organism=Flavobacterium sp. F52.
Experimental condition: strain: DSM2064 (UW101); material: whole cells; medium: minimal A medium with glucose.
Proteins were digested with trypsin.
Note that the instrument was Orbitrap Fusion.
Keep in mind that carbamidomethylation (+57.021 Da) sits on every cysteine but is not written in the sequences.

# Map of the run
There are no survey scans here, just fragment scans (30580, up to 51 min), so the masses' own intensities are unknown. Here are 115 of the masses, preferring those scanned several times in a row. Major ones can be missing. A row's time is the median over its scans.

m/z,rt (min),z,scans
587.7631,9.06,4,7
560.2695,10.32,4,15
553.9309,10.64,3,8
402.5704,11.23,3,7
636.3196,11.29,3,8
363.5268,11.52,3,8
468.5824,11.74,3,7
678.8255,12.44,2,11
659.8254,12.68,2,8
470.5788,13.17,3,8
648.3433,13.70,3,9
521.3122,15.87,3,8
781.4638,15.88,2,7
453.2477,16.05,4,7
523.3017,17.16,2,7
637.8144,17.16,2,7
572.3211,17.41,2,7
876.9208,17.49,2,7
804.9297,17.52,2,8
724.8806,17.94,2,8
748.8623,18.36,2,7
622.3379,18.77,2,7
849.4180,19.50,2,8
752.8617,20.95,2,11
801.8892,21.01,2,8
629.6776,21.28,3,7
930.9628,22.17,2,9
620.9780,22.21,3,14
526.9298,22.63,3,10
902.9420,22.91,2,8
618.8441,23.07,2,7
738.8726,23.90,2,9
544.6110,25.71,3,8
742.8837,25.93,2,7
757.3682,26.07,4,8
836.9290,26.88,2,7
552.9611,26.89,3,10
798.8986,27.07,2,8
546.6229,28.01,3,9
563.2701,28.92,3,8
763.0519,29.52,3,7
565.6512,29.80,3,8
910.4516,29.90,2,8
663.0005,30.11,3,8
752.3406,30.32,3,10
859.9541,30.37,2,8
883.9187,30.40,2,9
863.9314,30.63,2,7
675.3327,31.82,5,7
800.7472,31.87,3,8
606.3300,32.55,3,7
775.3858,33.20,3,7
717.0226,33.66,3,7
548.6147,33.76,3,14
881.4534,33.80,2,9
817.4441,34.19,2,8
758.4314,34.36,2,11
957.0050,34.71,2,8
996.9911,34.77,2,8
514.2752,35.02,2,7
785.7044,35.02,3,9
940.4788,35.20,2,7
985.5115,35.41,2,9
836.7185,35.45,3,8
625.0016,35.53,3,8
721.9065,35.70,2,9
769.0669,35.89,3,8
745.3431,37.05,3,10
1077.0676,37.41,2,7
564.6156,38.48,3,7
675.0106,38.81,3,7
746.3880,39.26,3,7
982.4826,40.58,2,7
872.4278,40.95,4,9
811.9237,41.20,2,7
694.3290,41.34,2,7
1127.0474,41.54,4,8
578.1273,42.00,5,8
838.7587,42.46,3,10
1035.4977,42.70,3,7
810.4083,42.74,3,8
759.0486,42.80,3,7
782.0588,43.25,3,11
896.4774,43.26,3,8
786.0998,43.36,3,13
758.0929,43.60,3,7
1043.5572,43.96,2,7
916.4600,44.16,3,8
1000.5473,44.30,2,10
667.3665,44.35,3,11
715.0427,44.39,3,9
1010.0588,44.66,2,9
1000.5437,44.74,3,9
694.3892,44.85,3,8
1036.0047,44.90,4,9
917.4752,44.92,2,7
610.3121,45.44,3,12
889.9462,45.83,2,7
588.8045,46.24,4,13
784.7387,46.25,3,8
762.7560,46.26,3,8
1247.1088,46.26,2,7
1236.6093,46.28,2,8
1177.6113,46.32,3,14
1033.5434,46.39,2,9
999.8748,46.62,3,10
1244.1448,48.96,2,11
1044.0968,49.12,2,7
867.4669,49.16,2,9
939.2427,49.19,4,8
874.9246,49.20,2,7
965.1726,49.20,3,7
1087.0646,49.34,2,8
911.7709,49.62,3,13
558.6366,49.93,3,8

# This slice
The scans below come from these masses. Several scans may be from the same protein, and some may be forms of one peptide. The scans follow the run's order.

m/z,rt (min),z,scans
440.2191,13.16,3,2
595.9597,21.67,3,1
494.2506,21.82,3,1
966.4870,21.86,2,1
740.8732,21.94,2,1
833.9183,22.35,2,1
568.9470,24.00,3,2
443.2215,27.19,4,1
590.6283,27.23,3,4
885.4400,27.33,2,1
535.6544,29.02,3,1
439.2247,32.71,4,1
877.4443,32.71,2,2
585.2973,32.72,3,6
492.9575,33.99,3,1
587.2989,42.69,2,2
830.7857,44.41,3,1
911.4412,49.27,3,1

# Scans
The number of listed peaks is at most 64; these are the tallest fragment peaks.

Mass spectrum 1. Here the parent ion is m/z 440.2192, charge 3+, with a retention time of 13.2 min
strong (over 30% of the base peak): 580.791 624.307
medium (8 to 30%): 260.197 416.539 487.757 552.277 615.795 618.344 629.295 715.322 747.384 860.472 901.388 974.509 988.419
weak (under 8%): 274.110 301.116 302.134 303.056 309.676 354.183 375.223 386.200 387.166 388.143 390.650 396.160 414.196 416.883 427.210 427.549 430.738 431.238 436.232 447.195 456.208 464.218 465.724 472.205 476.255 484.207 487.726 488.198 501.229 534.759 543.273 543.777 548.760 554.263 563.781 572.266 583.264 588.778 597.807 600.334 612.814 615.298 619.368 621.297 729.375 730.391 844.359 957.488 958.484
Peaks accounted for: 260.197 y2 +IK, 375.223 y3 +D, 618.344 y5 +DK, 309.676 y5^2, 747.384 y6 +E, 860.472 y7 +L, 430.738 y7^2, 974.509 y8 +N, 487.757 y8^2, 552.277 y9^2 +E, 580.791 y10^2 +G, 624.307 y11^2 +S, 416.539 y11^3, 572.266 b6, 600.334 y5-18, 729.375 y6-18, 957.488 y8-17, 543.273 y9-18^2, 615.298 y11-18^2, 615.795 y11-17^2, 554.263 b6-18, 301.116 int. GEN, 388.143 int. SGEN, 414.196 int. GENL, 472.205 int. NLED, 488.198 int. EDKD, 431.238 y7^2 M+1, 543.777 y9-18^2 M+1, 958.484 y8-17 M+1
Assignment: ASGENLEDKDIK
How sure: 99%
Alternatives: none

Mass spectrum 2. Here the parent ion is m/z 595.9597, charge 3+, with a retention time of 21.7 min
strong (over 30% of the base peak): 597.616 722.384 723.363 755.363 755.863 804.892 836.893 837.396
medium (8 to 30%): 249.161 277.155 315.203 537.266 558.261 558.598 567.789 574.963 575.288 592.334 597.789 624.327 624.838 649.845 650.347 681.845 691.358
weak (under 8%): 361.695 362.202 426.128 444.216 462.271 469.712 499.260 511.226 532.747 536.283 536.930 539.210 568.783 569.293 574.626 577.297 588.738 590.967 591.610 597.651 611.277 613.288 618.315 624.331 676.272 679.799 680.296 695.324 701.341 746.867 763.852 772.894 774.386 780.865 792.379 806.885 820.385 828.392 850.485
Peaks accounted for: 315.203 y3 +PAK, 462.271 y4 +F, 722.384 y6 +PY, 361.695 y6^2, 850.485 y7 +K, 499.260 y8^2 +M(ox), 567.789 y9^2 +H, 624.331 y10^2 +I, 681.845 y11^2 +D, 755.363 y12^2 +M(ox), 836.893 y13^2 +Y, 558.261 y13^3, 277.155 b2 +IY, 539.210 b4 +M(ox)D, 532.747 b8^2, 820.385 b13^2, 592.334 y10-64^2, 649.845 y11-64^2, 723.363 y12-64^2, 804.892 y13-64^2, 249.161 a2, 574.626 p-64^3, 426.128 int. YM(ox)D, 536.283 int. KPYF, 558.598 y13^3 M+1, 624.838 y10^2 M+1, 650.347 y11-64^2 M+1, 755.863 y12^2 M+1, 837.396 y13^2 M+1
Assignment: IYM(ox)DIHM(ox)KPYFPAK
How sure: 99%
Alternatives: none

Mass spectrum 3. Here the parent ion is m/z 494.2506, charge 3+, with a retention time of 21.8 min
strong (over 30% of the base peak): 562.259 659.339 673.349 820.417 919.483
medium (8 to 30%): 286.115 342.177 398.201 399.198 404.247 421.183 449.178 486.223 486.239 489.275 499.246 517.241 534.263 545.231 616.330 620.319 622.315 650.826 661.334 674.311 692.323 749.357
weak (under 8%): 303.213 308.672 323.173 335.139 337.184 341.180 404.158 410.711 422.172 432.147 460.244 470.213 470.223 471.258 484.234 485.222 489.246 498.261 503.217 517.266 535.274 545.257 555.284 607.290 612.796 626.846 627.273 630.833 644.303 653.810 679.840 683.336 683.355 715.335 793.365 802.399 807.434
Peaks accounted for: 404.247 y3 +KEK, 616.330 y5 +PD, 308.672 y5^2, 673.349 y6 +G, 337.184 y6^2, 820.417 y7 +F, 410.711 y7^2, 919.483 y8 +V, 460.244 y8^2, 630.833 y11^2 +NNI, 659.339 y12^2 +G, 335.139 b3 +YGN, 449.178 b4 +N, 562.259 b5 +I, 661.334 b6 +V, 802.399 y7-18, 622.315 y11-17^2, 650.826 y12-17^2, 432.147 b4-17, 545.231 b5-17, 644.303 b6-17, 421.183 a4, 534.263 a5, 286.115 int. GNN, 341.180 int. PDK, 342.177 int. NNI, 398.201 int. GPDK, 399.198 int. GNNI, 470.223 int. PDKE
Assignment: YGNNIVFGPDKEK
How sure: 99%
Alternatives: none

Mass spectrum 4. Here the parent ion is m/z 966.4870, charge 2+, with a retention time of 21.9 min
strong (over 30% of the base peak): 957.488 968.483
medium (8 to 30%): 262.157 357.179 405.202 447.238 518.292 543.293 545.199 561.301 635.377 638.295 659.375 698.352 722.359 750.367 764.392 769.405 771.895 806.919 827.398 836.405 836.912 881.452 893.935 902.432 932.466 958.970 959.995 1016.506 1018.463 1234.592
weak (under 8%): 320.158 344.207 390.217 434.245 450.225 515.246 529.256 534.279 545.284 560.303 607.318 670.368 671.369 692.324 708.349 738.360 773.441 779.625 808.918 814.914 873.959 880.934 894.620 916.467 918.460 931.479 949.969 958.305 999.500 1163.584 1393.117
Peaks accounted for: 518.292 y4, 1016.506 y8, 1163.584 y9 +F, 750.367 y13^2, 806.919 y14^2 +L, 320.158 b3 +ATF, 561.301 b6 +LGA, 698.352 b7 +H, 769.405 b8 +A, 916.467 b9 +F, 771.895 b14^2, 836.405 b15^2 +E, 902.432 y7-17, 999.500 y8-17, 543.293 b6-18, 827.398 b15-18^2, 670.368 a7, 957.488 p-18^2, 836.912 b15^2 M+1
Assignment: ATFLGAHAFPTHYKENK
How sure: 99%
Alternatives: none

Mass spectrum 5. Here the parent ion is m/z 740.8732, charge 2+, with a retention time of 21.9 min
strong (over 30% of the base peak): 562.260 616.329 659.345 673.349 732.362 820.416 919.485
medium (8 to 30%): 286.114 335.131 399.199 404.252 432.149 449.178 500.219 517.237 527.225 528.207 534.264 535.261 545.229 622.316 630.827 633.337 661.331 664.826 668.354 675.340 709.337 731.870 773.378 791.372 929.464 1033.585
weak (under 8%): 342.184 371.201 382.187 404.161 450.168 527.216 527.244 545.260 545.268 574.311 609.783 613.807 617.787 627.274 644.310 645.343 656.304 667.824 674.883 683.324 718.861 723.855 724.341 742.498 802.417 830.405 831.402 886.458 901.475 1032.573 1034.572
The same neutral mass as scan 3, in a different charge state and at about the same time. Recurring here: that scan's b6, y3, y5, y6, y7, y8, y11^2 and y12^2.
Peaks accounted for: 404.252 y3 +KEK, 616.329 y5 +PD, 673.349 y6 +G, 820.416 y7 +F, 919.485 y8 +V, 1032.573 y9 +I, 630.827 y11^2 +NN, 659.345 y12^2 +G, 335.131 b3 +YGN, 449.178 b4 +N, 562.260 b5 +I, 661.331 b6 +V, 667.824 b12^2, 802.417 y7-18, 901.475 y8-18, 622.316 y11-17^2, 432.149 b4-17, 545.229 b5-17, 644.310 b6-17, 791.372 b7-17, 534.264 a5, 633.337 a6, 731.870 p-18^2, 732.362 p-17^2, 286.114 int. GNN, 399.199 int. GNNI
Assignment: YGNNIVFGPDKEK
How sure: 99%
Alternatives: none

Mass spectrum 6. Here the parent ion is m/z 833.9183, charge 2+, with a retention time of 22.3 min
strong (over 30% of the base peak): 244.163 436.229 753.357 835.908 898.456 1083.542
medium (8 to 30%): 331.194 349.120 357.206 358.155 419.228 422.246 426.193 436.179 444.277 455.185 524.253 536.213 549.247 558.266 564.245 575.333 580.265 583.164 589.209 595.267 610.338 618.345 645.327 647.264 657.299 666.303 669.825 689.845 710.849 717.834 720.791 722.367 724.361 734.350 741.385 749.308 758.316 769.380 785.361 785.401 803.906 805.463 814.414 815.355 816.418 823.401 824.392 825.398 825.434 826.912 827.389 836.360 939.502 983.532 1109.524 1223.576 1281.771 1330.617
Peaks accounted for: 244.163 y2 +PK, 331.194 y3 +S, 444.277 y4 +I, 898.456 y8, 1083.542 y10 +NA, 769.380 b8, 1109.524 b11 +PQD, 1223.576 b12 +N, 741.385 a8, 825.398 p-17^2, 455.185 int. PQDN
Assignment: IGGINENAPQDNISPK
How sure: 90%
Alternatives: none

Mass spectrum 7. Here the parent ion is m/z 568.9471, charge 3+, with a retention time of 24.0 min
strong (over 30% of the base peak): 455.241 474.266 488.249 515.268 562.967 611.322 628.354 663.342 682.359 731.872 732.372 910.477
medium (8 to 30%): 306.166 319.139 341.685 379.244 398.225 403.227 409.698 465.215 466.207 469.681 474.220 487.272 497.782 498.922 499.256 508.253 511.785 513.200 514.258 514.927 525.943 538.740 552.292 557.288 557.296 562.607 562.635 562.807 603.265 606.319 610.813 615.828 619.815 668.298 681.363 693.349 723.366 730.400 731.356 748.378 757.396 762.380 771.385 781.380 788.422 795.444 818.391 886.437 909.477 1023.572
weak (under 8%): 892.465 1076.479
Peaks accounted for: none made
Assignment: unknown
Some peaks fit a peptide that may have been co-isolated: RNPFIEESKHFHY, 3+, precursor 568.61. Ions: 319.139 y2, 466.207 y3, 515.268 b4, 603.265 y4, 628.354 b5, 757.396 b6, 818.391 y6, 886.437 b7, 1076.479 y8

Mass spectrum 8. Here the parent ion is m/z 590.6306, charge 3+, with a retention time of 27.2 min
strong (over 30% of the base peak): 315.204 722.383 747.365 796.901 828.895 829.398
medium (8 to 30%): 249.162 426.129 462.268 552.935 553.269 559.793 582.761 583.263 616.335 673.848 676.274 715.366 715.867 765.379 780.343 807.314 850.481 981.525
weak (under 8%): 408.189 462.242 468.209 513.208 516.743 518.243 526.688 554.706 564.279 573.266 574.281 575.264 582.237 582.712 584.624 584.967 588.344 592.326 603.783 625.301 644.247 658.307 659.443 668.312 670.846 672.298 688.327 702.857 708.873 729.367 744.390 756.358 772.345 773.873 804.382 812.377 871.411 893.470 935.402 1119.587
Relative to scan 2, this peptide measures about 15.99 Da lighter. Recurring here: that scan's y3, y4, y6 and y7. Moved by the same mass, divided by the ion's charge: scan 2's b13^2 to 812.377, y9^2 to 559.793, y10^2 to 616.335, y11^2 to 673.848, y12^2 to 747.365.
Peaks accounted for: 315.204 y3 +PAK, 462.268 y4 +F, 722.383 y6 +PY, 850.481 y7 +K, 981.525 y8 +M, 559.793 y9^2 +H, 616.335 y10^2 +I, 673.848 y11^2 +D, 747.365 y12^2 +M(ox), 828.895 y13^2 +Y, 552.935 y13^3, 812.377 b13^2, 715.366 y12-64^2, 796.901 y13-64^2, 564.279 b9-18^2, 249.162 a2, 584.624 p-18^3, 408.189 int. PYF, 426.129 int. YM(ox)D, 513.208 int. M(ox)DIH, 553.269 y13^3 M+1, 715.867 y12-64^2 M+1, 829.398 y13^2 M+1
Assignment: IYM(ox)DIHMKPYFPAK
How sure: 99%
Alternatives: none

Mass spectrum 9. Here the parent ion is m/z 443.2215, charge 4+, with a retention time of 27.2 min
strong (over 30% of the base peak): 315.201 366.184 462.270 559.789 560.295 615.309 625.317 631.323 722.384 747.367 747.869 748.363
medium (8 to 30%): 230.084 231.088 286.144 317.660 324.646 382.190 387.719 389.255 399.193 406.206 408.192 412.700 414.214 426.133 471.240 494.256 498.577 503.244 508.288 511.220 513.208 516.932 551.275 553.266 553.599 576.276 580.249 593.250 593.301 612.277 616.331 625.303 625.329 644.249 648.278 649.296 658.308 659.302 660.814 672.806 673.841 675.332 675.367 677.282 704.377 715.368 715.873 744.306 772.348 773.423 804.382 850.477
The same neutral mass as scan 8, in a different charge state and at about the same time. The peaks in common include that scan's y3, y4, y6, y7, y9^2, y10^2, y11^2 and y12^2.
Peaks accounted for: 315.201 y3 +PAK, 462.270 y4 +F, 625.329 y5 +Y, 722.384 y6 +P, 850.477 y7 +K, 559.789 y9^2 +HM, 616.331 y10^2 +I, 673.841 y11^2 +D, 747.367 y12^2 +M(ox), 498.577 y12^3, 551.275 y9-17^2, 715.368 y12-64^2, 382.190 int. IHM, 408.192 int. PYF, 426.133 int. YM(ox)D, 513.208 int. M(ox)DIH, 576.276 int. PYFPA, 560.295 y9^2 M+1, 715.873 y12-64^2 M+1, 747.869 y12^2 M+1
Assignment: IYM(ox)DIHMKPYFPAK
How sure: 95%
Alternatives: none

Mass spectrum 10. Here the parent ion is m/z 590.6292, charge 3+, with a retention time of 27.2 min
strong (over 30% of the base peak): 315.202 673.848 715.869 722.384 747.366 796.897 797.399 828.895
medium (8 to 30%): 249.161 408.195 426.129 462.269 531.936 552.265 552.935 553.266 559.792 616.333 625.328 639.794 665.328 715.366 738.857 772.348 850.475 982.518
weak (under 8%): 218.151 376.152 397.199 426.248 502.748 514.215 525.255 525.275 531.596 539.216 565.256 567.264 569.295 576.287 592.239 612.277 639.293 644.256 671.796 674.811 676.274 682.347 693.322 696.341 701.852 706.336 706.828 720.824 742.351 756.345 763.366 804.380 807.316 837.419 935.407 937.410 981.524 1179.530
Same precursor as scan 8 and at about the same time. Recurring here: scan 8's y7, y8, y9^2, y10^2, y11^2, y12^2, y13^2 and y13^3.
Peaks accounted for: 218.151 y2 +AK, 315.202 y3 +P, 462.269 y4 +F, 625.328 y5 +Y, 722.384 y6 +P, 850.475 y7 +K, 981.524 y8 +M, 559.792 y9^2 +H, 616.333 y10^2 +I, 673.848 y11^2 +D, 747.366 y12^2 +M(ox), 828.895 y13^2 +Y, 552.935 y13^3, 539.216 b4, 665.328 y11-17^2, 715.366 y12-64^2, 738.857 y12-17^2, 796.897 y13-64^2, 249.161 a2, 569.295 p-64^3, 376.152 int. M(ox)DI, 397.199 int. HMK, 426.129 int. YM(ox)D, 553.266 y13^3 M+1, 715.869 y12-64^2 M+1, 797.399 y13-64^2 M+1
Assignment: IYM(ox)DIHMKPYFPAK
How sure: 99%
Alternatives: none

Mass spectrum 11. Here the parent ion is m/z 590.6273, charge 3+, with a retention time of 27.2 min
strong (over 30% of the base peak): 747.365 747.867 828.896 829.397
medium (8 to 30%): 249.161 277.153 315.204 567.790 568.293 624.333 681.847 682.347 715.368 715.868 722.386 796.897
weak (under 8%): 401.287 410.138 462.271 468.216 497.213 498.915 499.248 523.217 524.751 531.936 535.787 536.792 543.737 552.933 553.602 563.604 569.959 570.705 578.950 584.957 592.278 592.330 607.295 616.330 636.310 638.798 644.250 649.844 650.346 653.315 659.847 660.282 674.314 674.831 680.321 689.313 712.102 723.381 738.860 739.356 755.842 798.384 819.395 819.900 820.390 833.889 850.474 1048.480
Same neutral mass as scan 9, at another charge and at about the same time. A modification may sit on another residue here, which would move the fragments between the two sites. The peaks in common include that scan's y3, y4, y6, y7 and y12^2.
Peaks accounted for: 315.204 y3 +PAK, 462.271 y4 +F, 722.386 y6 +PY, 850.474 y7 +K, 567.790 y9^2 +HM(ox), 624.333 y10^2 +I, 681.847 y11^2 +D, 747.365 y12^2 +M, 828.896 y13^2 +Y, 552.933 y13^3, 277.153 b2 +IY, 523.217 b4 +MD, 636.310 b5 +I, 1048.480 b8 +HM(ox)K, 524.751 b8^2, 535.787 y9-64^2, 592.330 y10-64^2, 649.844 y11-64^2, 715.368 y12-64^2, 738.860 y12-17^2, 796.897 y13-64^2, 819.900 y13-18^2, 820.390 y13-17^2, 249.161 a2, 584.957 p-17^3, 410.138 int. YMD, 497.213 int. MDIH, 568.293 y9^2 M+1, 650.346 y11-64^2 M+1, 715.868 y12-64^2 M+1, 739.356 y12-17^2 M+1, 747.867 y12^2 M+1, 829.397 y13^2 M+1
Assignment: IYMDIHM(ox)KPYFPAK
How sure: 99%
Alternatives: none

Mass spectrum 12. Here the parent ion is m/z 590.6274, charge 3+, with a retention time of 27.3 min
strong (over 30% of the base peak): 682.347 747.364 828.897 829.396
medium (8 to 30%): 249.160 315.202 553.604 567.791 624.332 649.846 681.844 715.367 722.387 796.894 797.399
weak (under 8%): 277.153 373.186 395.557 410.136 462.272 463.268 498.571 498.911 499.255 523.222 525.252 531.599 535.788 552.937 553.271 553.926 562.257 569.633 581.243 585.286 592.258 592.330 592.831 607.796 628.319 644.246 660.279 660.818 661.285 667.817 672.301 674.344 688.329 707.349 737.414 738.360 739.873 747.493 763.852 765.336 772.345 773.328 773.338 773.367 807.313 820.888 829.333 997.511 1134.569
The same precursor as scan 11 and at about the same time. Shared peaks include scan 11's y4, y6, y9^2, y10^2, y11^2, y12^2, y13^2 and y13^3.
Peaks accounted for: 315.202 y3 +PAK, 462.272 y4 +F, 722.387 y6 +PY, 997.511 y8 +M(ox)K, 499.255 y8^2, 1134.569 y9 +H, 567.791 y9^2, 624.332 y10^2 +I, 681.844 y11^2 +D, 747.364 y12^2 +M, 828.897 y13^2 +Y, 552.937 y13^3, 277.153 b2 +IY, 523.222 b4 +MD, 773.367 b6 +IH, 535.788 y9-64^2, 592.330 y10-64^2, 649.846 y11-64^2, 715.367 y12-64^2, 738.360 y12-18^2, 796.894 y13-64^2, 249.160 a2, 373.186 int. M(ox)KP, 410.136 int. YMD, 553.271 y13^3 M+1, 553.604 y13^3 M+2, 592.831 y10-64^2 M+1, 682.347 y11^2 M+1, 797.399 y13-64^2 M+1, 829.396 y13^2 M+1
Assignment: IYMDIHM(ox)KPYFPAK
How sure: 99%
Alternatives: none

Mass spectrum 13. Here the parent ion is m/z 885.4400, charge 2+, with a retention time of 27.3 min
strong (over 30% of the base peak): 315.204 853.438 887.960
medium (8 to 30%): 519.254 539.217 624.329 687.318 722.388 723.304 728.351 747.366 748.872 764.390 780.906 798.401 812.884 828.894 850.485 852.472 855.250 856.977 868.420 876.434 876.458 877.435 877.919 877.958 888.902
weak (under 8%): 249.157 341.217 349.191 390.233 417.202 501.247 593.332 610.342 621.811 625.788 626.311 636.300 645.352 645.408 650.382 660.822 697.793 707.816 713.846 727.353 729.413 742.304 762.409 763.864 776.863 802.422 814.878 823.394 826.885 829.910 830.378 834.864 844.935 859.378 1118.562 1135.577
The same neutral mass as scan 10, at another charge and at about the same time. Recurring here: that scan's b4, y3, y6, y7, y12^2 and y13^2.
Peaks accounted for: 315.204 y3 +PAK, 722.388 y6 +PYF, 850.485 y7 +K, 1118.562 y9 +HM, 747.366 y12^2 +M(ox)DI, 828.894 y13^2 +Y, 539.217 b4, 728.351 b11^2, 776.863 b12^2 +P, 249.157 a2, 853.438 p-64^2, 876.434 p-18^2
Assignment: IYM(ox)DIHMKPYFPAK
How sure: 70%
Alternatives: IYMDIHM(ox)KPYFPAK, 30%

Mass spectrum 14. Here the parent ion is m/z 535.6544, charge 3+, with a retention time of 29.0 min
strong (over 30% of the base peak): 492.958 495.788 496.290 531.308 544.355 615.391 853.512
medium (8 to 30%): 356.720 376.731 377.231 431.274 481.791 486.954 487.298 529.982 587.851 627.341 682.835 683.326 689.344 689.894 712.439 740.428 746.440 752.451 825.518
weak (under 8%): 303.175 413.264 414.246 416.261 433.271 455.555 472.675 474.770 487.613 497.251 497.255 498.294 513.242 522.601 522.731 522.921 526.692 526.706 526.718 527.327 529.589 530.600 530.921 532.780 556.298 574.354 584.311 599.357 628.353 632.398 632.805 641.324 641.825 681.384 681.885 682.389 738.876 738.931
Peaks accounted for: 431.274 y4, 544.355 y5 +L, 615.391 y6 +A, 752.451 y7 +H, 376.731 y7^2, 433.271 y8^2 +L, 689.894 y12^2, 746.440 y13^2 +I, 627.341 b5, 740.428 b6 +I, 853.512 b7 +L, 495.788 b8^2 +H, 531.308 b9^2 +A, 587.851 b10^2 +L, 413.264 y4-18, 414.246 y4-17, 527.327 y5-17, 681.384 y12-17^2, 825.518 a7, 529.982 p-17^3, 681.885 y12-17^2 M+1, 682.389 y12-17^2 M+2
Assignment: LIDREILHALAGRK
How sure: 99%
Alternatives: none

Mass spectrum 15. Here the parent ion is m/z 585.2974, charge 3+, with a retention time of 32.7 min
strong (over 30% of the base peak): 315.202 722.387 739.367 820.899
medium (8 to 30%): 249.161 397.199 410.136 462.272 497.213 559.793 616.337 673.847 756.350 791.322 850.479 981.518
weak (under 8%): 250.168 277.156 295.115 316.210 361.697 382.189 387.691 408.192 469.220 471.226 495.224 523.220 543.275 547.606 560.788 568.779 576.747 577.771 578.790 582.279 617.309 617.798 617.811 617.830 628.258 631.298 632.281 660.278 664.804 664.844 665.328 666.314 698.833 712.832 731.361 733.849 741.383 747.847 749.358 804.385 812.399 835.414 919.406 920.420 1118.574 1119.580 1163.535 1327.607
Relative to scan 9, this peptide measures about 15.99 Da lighter. The peaks in common include scan 9's y3, y4, y6, y7, y9^2, y10^2 and y11^2. Shifted by that mass, divided by the ion's charge: that scan's y12^2 to 739.367.
Peaks accounted for: 315.202 y3 +PAK, 462.272 y4 +F, 722.387 y6 +PY, 361.697 y6^2, 850.479 y7 +K, 981.518 y8 +M, 1118.574 y9 +H, 559.793 y9^2, 616.337 y10^2 +I, 673.847 y11^2 +D, 739.367 y12^2 +M, 820.899 y13^2 +Y, 277.156 b2 +IY, 408.192 b3 +M, 523.220 b4 +D, 804.385 b13^2, 664.844 y11-18^2, 665.328 y11-17^2, 812.399 y13-17^2, 249.161 a2, 495.224 a4, 382.189 int. IHM, 397.199 int. HMK, 410.136 int. YMD, 497.213 int. MDIH
Assignment: IYMDIHMKPYFPAK
How sure: 99%
Alternatives: none

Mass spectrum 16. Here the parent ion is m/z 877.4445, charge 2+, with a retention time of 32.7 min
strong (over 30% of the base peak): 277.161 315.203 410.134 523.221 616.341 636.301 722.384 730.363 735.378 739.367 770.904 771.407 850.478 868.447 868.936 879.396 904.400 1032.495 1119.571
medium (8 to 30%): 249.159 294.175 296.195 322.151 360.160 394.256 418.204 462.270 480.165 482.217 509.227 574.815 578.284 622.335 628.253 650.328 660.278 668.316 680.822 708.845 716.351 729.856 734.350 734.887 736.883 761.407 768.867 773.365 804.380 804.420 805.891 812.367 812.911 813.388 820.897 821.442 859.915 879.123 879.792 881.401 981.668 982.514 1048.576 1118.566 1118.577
Same neutral mass as scan 15, at another charge and at about the same time. The peaks in common include scan 15's y3, y4, y6, y7, y9, y10^2, y12^2 and y13^2.
Peaks accounted for: 315.203 y3 +PAK, 462.270 y4 +F, 722.384 y6 +PY, 850.478 y7 +K, 1118.577 y9 +HM, 616.341 y10^2 +I, 739.367 y12^2 +MD, 820.897 y13^2 +Y, 523.221 b4, 636.301 b5 +I, 773.365 b6 +H, 904.400 b7 +M, 1032.495 b8 +K, 768.867 b12^2, 804.380 b13^2 +A, 730.363 y12-18^2, 249.159 a2, 868.936 p-17^2, 410.134 int. YMD
Assignment: IYMDIHMKPYFPAK
How sure: 99%
Alternatives: none

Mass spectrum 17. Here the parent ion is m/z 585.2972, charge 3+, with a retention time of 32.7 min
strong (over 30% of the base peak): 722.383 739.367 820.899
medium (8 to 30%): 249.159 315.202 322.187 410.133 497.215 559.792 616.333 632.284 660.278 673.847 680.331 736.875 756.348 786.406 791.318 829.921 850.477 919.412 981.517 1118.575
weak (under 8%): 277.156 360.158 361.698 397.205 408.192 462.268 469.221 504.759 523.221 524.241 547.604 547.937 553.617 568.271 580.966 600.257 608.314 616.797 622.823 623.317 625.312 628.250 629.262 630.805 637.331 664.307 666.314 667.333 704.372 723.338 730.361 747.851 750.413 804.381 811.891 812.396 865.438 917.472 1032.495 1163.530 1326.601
Same precursor as scan 15 and at about the same time. Recurring here: scan 15's y7, y8, y9, y9^2, y10^2, y11^2, y12^2 and y13^2.
Peaks accounted for: 315.202 y3 +PAK, 462.268 y4 +F, 722.383 y6 +PY, 361.698 y6^2, 850.477 y7 +K, 981.517 y8 +M, 1118.575 y9 +H, 559.792 y9^2, 616.333 y10^2 +I, 673.847 y11^2 +D, 739.367 y12^2 +M, 820.899 y13^2 +Y, 547.604 y13^3, 277.156 b2 +IY, 408.192 b3 +M, 523.221 b4 +D, 1032.495 b8, 804.381 b13^2, 730.361 y12-18^2, 811.891 y13-18^2, 249.159 a2, 360.158 int. MDI, 410.133 int. YMD, 497.215 int. MDIH, 547.937 y13^3 M+1, 812.396 y13-18^2 M+1
Assignment: IYMDIHMKPYFPAK
How sure: 99%
Alternatives: none

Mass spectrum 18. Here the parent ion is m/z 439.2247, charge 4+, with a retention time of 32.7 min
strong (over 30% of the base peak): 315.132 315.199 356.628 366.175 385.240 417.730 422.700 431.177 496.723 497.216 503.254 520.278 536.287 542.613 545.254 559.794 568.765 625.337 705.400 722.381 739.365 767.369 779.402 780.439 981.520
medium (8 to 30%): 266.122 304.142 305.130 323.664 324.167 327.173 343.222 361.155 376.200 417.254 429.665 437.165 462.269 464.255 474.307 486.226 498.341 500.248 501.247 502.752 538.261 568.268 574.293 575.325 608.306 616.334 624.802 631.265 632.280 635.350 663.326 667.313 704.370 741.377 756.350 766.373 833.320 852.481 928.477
Same neutral mass as scan 17, at another charge and at about the same time. Shared peaks include scan 17's y3, y4, y6, y8, y9^2, y10^2 and y12^2.
Peaks accounted for: 315.199 y3 +PAK, 462.269 y4 +F, 625.337 y5 +Y, 722.381 y6 +P, 981.520 y8 +MK, 559.794 y9^2 +H, 616.334 y10^2 +I, 739.365 y12^2 +MD, 608.306 y5-17
Assignment: IYMDIHMKPYFPAK
How sure: 99%
Alternatives: none

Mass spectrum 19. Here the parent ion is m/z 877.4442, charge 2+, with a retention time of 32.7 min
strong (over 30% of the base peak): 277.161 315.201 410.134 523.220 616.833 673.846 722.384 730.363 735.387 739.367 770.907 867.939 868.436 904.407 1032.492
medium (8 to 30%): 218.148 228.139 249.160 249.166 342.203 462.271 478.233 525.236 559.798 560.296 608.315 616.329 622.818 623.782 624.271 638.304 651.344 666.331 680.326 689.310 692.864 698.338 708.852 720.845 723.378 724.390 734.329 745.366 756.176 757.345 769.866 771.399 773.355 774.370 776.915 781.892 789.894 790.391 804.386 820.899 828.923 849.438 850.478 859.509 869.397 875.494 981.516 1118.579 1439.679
Same precursor as scan 16 and at about the same time. The peaks in common include that scan's y3, y4, y6, y7, y9, y10^2, y12^2 and y13^2.
Peaks accounted for: 218.148 y2 +AK, 315.201 y3 +P, 462.271 y4 +F, 722.384 y6 +PY, 850.478 y7 +K, 981.516 y8 +M, 1118.579 y9 +H, 559.798 y9^2, 616.329 y10^2 +I, 673.846 y11^2 +D, 739.367 y12^2 +M, 820.899 y13^2 +Y, 523.220 b4, 773.355 b6 +IH, 904.407 b7 +M, 1032.492 b8 +K, 1439.679 b11 +PYF, 804.386 b13^2 +PA, 730.363 y12-18^2, 638.304 b10-17^2, 249.160 a2, 745.366 a6, 868.436 p-18^2, 410.134 int. YMD, 560.296 y9^2 M+1, 616.833 y10^2 M+1
Assignment: IYMDIHMKPYFPAK
How sure: 99%
Alternatives: none

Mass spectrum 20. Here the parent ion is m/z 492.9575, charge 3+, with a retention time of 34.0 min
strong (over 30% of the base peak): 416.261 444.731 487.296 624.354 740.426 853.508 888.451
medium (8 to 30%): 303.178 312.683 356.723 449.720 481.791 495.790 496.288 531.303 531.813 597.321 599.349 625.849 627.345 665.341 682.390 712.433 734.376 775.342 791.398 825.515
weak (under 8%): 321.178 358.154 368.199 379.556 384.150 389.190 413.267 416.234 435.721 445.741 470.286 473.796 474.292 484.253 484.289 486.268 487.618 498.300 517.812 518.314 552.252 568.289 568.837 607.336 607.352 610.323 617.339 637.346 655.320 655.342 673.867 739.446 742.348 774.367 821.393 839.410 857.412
Compared with scan 14, this peptide measures about 128.09 Da lighter. Recurring here: that scan's b5, b6, b7, b8^2 and b9^2. Shifted by that mass, divided by the ion's charge: that scan's y4 to 303.178 (y3 here), y5 to 416.261 (y4 here), y6 to 487.296 (y5 here), y7 to 624.354 (y6 here), y7^2 to 312.683 (y6^2 here).
Peaks accounted for: 303.178 y3 +AGR, 416.261 y4 +L, 487.296 y5 +A, 624.354 y6 +H, 312.683 y6^2, 625.849 y11^2, 682.390 y12^2 +I, 498.300 b4, 627.345 b5 +E, 740.426 b6 +I, 853.508 b7 +L, 495.790 b8^2 +H, 531.303 b9^2 +A, 607.336 y6-17, 617.339 y11-17^2, 673.867 y12-17^2, 610.323 b5-17, 599.349 a5, 712.433 a6, 825.515 a7, 496.288 b8^2 M+1
Assignment: LIDREILHALAGR
How sure: 99%
Alternatives: none

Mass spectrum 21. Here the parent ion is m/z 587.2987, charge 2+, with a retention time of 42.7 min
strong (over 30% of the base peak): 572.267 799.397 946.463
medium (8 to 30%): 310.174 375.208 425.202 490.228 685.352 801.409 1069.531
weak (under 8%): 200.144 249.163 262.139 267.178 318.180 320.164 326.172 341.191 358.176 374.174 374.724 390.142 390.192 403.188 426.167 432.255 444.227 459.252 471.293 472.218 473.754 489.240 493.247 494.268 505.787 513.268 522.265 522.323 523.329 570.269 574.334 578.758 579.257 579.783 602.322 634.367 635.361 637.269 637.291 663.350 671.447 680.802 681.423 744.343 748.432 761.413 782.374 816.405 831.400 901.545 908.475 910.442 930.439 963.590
Peaks accounted for: 310.174 y2 +YK, 425.202 y3 +D, 572.267 y4 +F, 685.352 y5 +I, 799.397 y6 +N, 946.463 y7 +F, 489.240 b4, 602.322 b5 +I, 782.374 y6-17, 358.176 b3-17, 472.218 b4-17, 574.334 a5, 426.167 int. FDY, 490.228 int. NIFD, 522.265 int. FNIF
Assignment: NIFNIFDYK
How sure: 99%
Alternatives: none

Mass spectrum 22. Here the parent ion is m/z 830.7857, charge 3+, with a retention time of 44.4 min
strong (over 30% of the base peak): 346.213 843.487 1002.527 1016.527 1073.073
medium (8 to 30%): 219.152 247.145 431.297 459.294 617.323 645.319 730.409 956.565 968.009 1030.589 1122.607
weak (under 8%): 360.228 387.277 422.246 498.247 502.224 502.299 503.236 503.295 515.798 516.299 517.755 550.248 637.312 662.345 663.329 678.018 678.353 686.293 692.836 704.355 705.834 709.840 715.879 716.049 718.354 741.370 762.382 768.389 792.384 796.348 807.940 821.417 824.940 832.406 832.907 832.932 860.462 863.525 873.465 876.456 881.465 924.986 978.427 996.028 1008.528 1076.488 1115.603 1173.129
Peaks accounted for: 387.277 y3 +VIR, 502.299 y4 +D, 617.323 y5 +D, 730.409 y6 +I, 843.487 y7 +L, 422.246 y7^2, 956.565 y8 +I, 968.009 y16^2, 1016.527 y17^2 +P, 1073.073 y18^2 +L, 1122.607 y19^2 +V, 247.145 b2 +FV, 346.213 b3 +V, 459.294 b4 +L, 718.354 b12^2, 709.840 b12-17^2, 219.152 a2, 431.297 a4, 686.293 int. PSEDEK
Assignment: FVVLPSEDEKQYVILIDDVIR
How sure: 99%
Alternatives: none

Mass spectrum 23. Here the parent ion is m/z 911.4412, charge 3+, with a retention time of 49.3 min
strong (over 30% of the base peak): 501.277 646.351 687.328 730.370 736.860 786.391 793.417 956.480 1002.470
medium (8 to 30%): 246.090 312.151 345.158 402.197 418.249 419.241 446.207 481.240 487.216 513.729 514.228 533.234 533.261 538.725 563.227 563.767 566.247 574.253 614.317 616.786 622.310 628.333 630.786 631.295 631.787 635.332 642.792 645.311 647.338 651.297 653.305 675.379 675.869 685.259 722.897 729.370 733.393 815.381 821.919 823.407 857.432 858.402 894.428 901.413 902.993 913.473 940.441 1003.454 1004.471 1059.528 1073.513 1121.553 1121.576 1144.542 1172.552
Peaks accounted for: none made
Assignment: no confident match
Some peaks fit a peptide that may have been co-isolated: TSVNSYYASASLGFLDTYFIDATAR, 3+, precursor 911.77. Ions: 402.197 b4, 646.351 y6, 793.417 y7, 956.480 y8, 1172.552 y10

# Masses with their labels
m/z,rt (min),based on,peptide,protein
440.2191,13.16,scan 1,ASGENLEDKDIK,-
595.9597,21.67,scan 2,IYM(ox)DIHM(ox)KPYFPAK,-
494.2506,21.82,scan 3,YGNNIVFGPDKEK,-
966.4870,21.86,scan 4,ATFLGAHAFPTHYKENK,-
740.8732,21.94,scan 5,YGNNIVFGPDKEK,-
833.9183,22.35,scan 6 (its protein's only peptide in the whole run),IGGINENAPQDNISPK,Peptidase family C25 (A0ABY0L5N3) (rests on one peptide)
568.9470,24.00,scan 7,unassigned,-
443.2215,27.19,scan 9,IYM(ox)DIHMKPYFPAK,-
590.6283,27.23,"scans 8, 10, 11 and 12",IYM(ox)DIHMKPYFPAK,-
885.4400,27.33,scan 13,IYM(ox)DIHMKPYFPAK (site uncertain),-
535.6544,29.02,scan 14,LIDREILHALAGRK,ppk
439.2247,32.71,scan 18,IYMDIHMKPYFPAK,-
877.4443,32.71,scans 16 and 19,IYMDIHMKPYFPAK,-
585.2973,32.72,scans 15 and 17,IYMDIHMKPYFPAK,-
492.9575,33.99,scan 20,LIDREILHALAGR,ppk
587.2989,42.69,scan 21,NIFNIFDYK,ppk
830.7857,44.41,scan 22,FVVLPSEDEKQYVILIDDVIR,ppk
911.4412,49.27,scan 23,unassigned,-

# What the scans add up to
- Scans 14, 20, 21 and 22: 4 peptides of Polyphosphate kinase (ppk, A0A444VX40, Flavobacterium anhuiense). These scans cover residues 183-203, 208-216 and 513-526 of its 692 residues.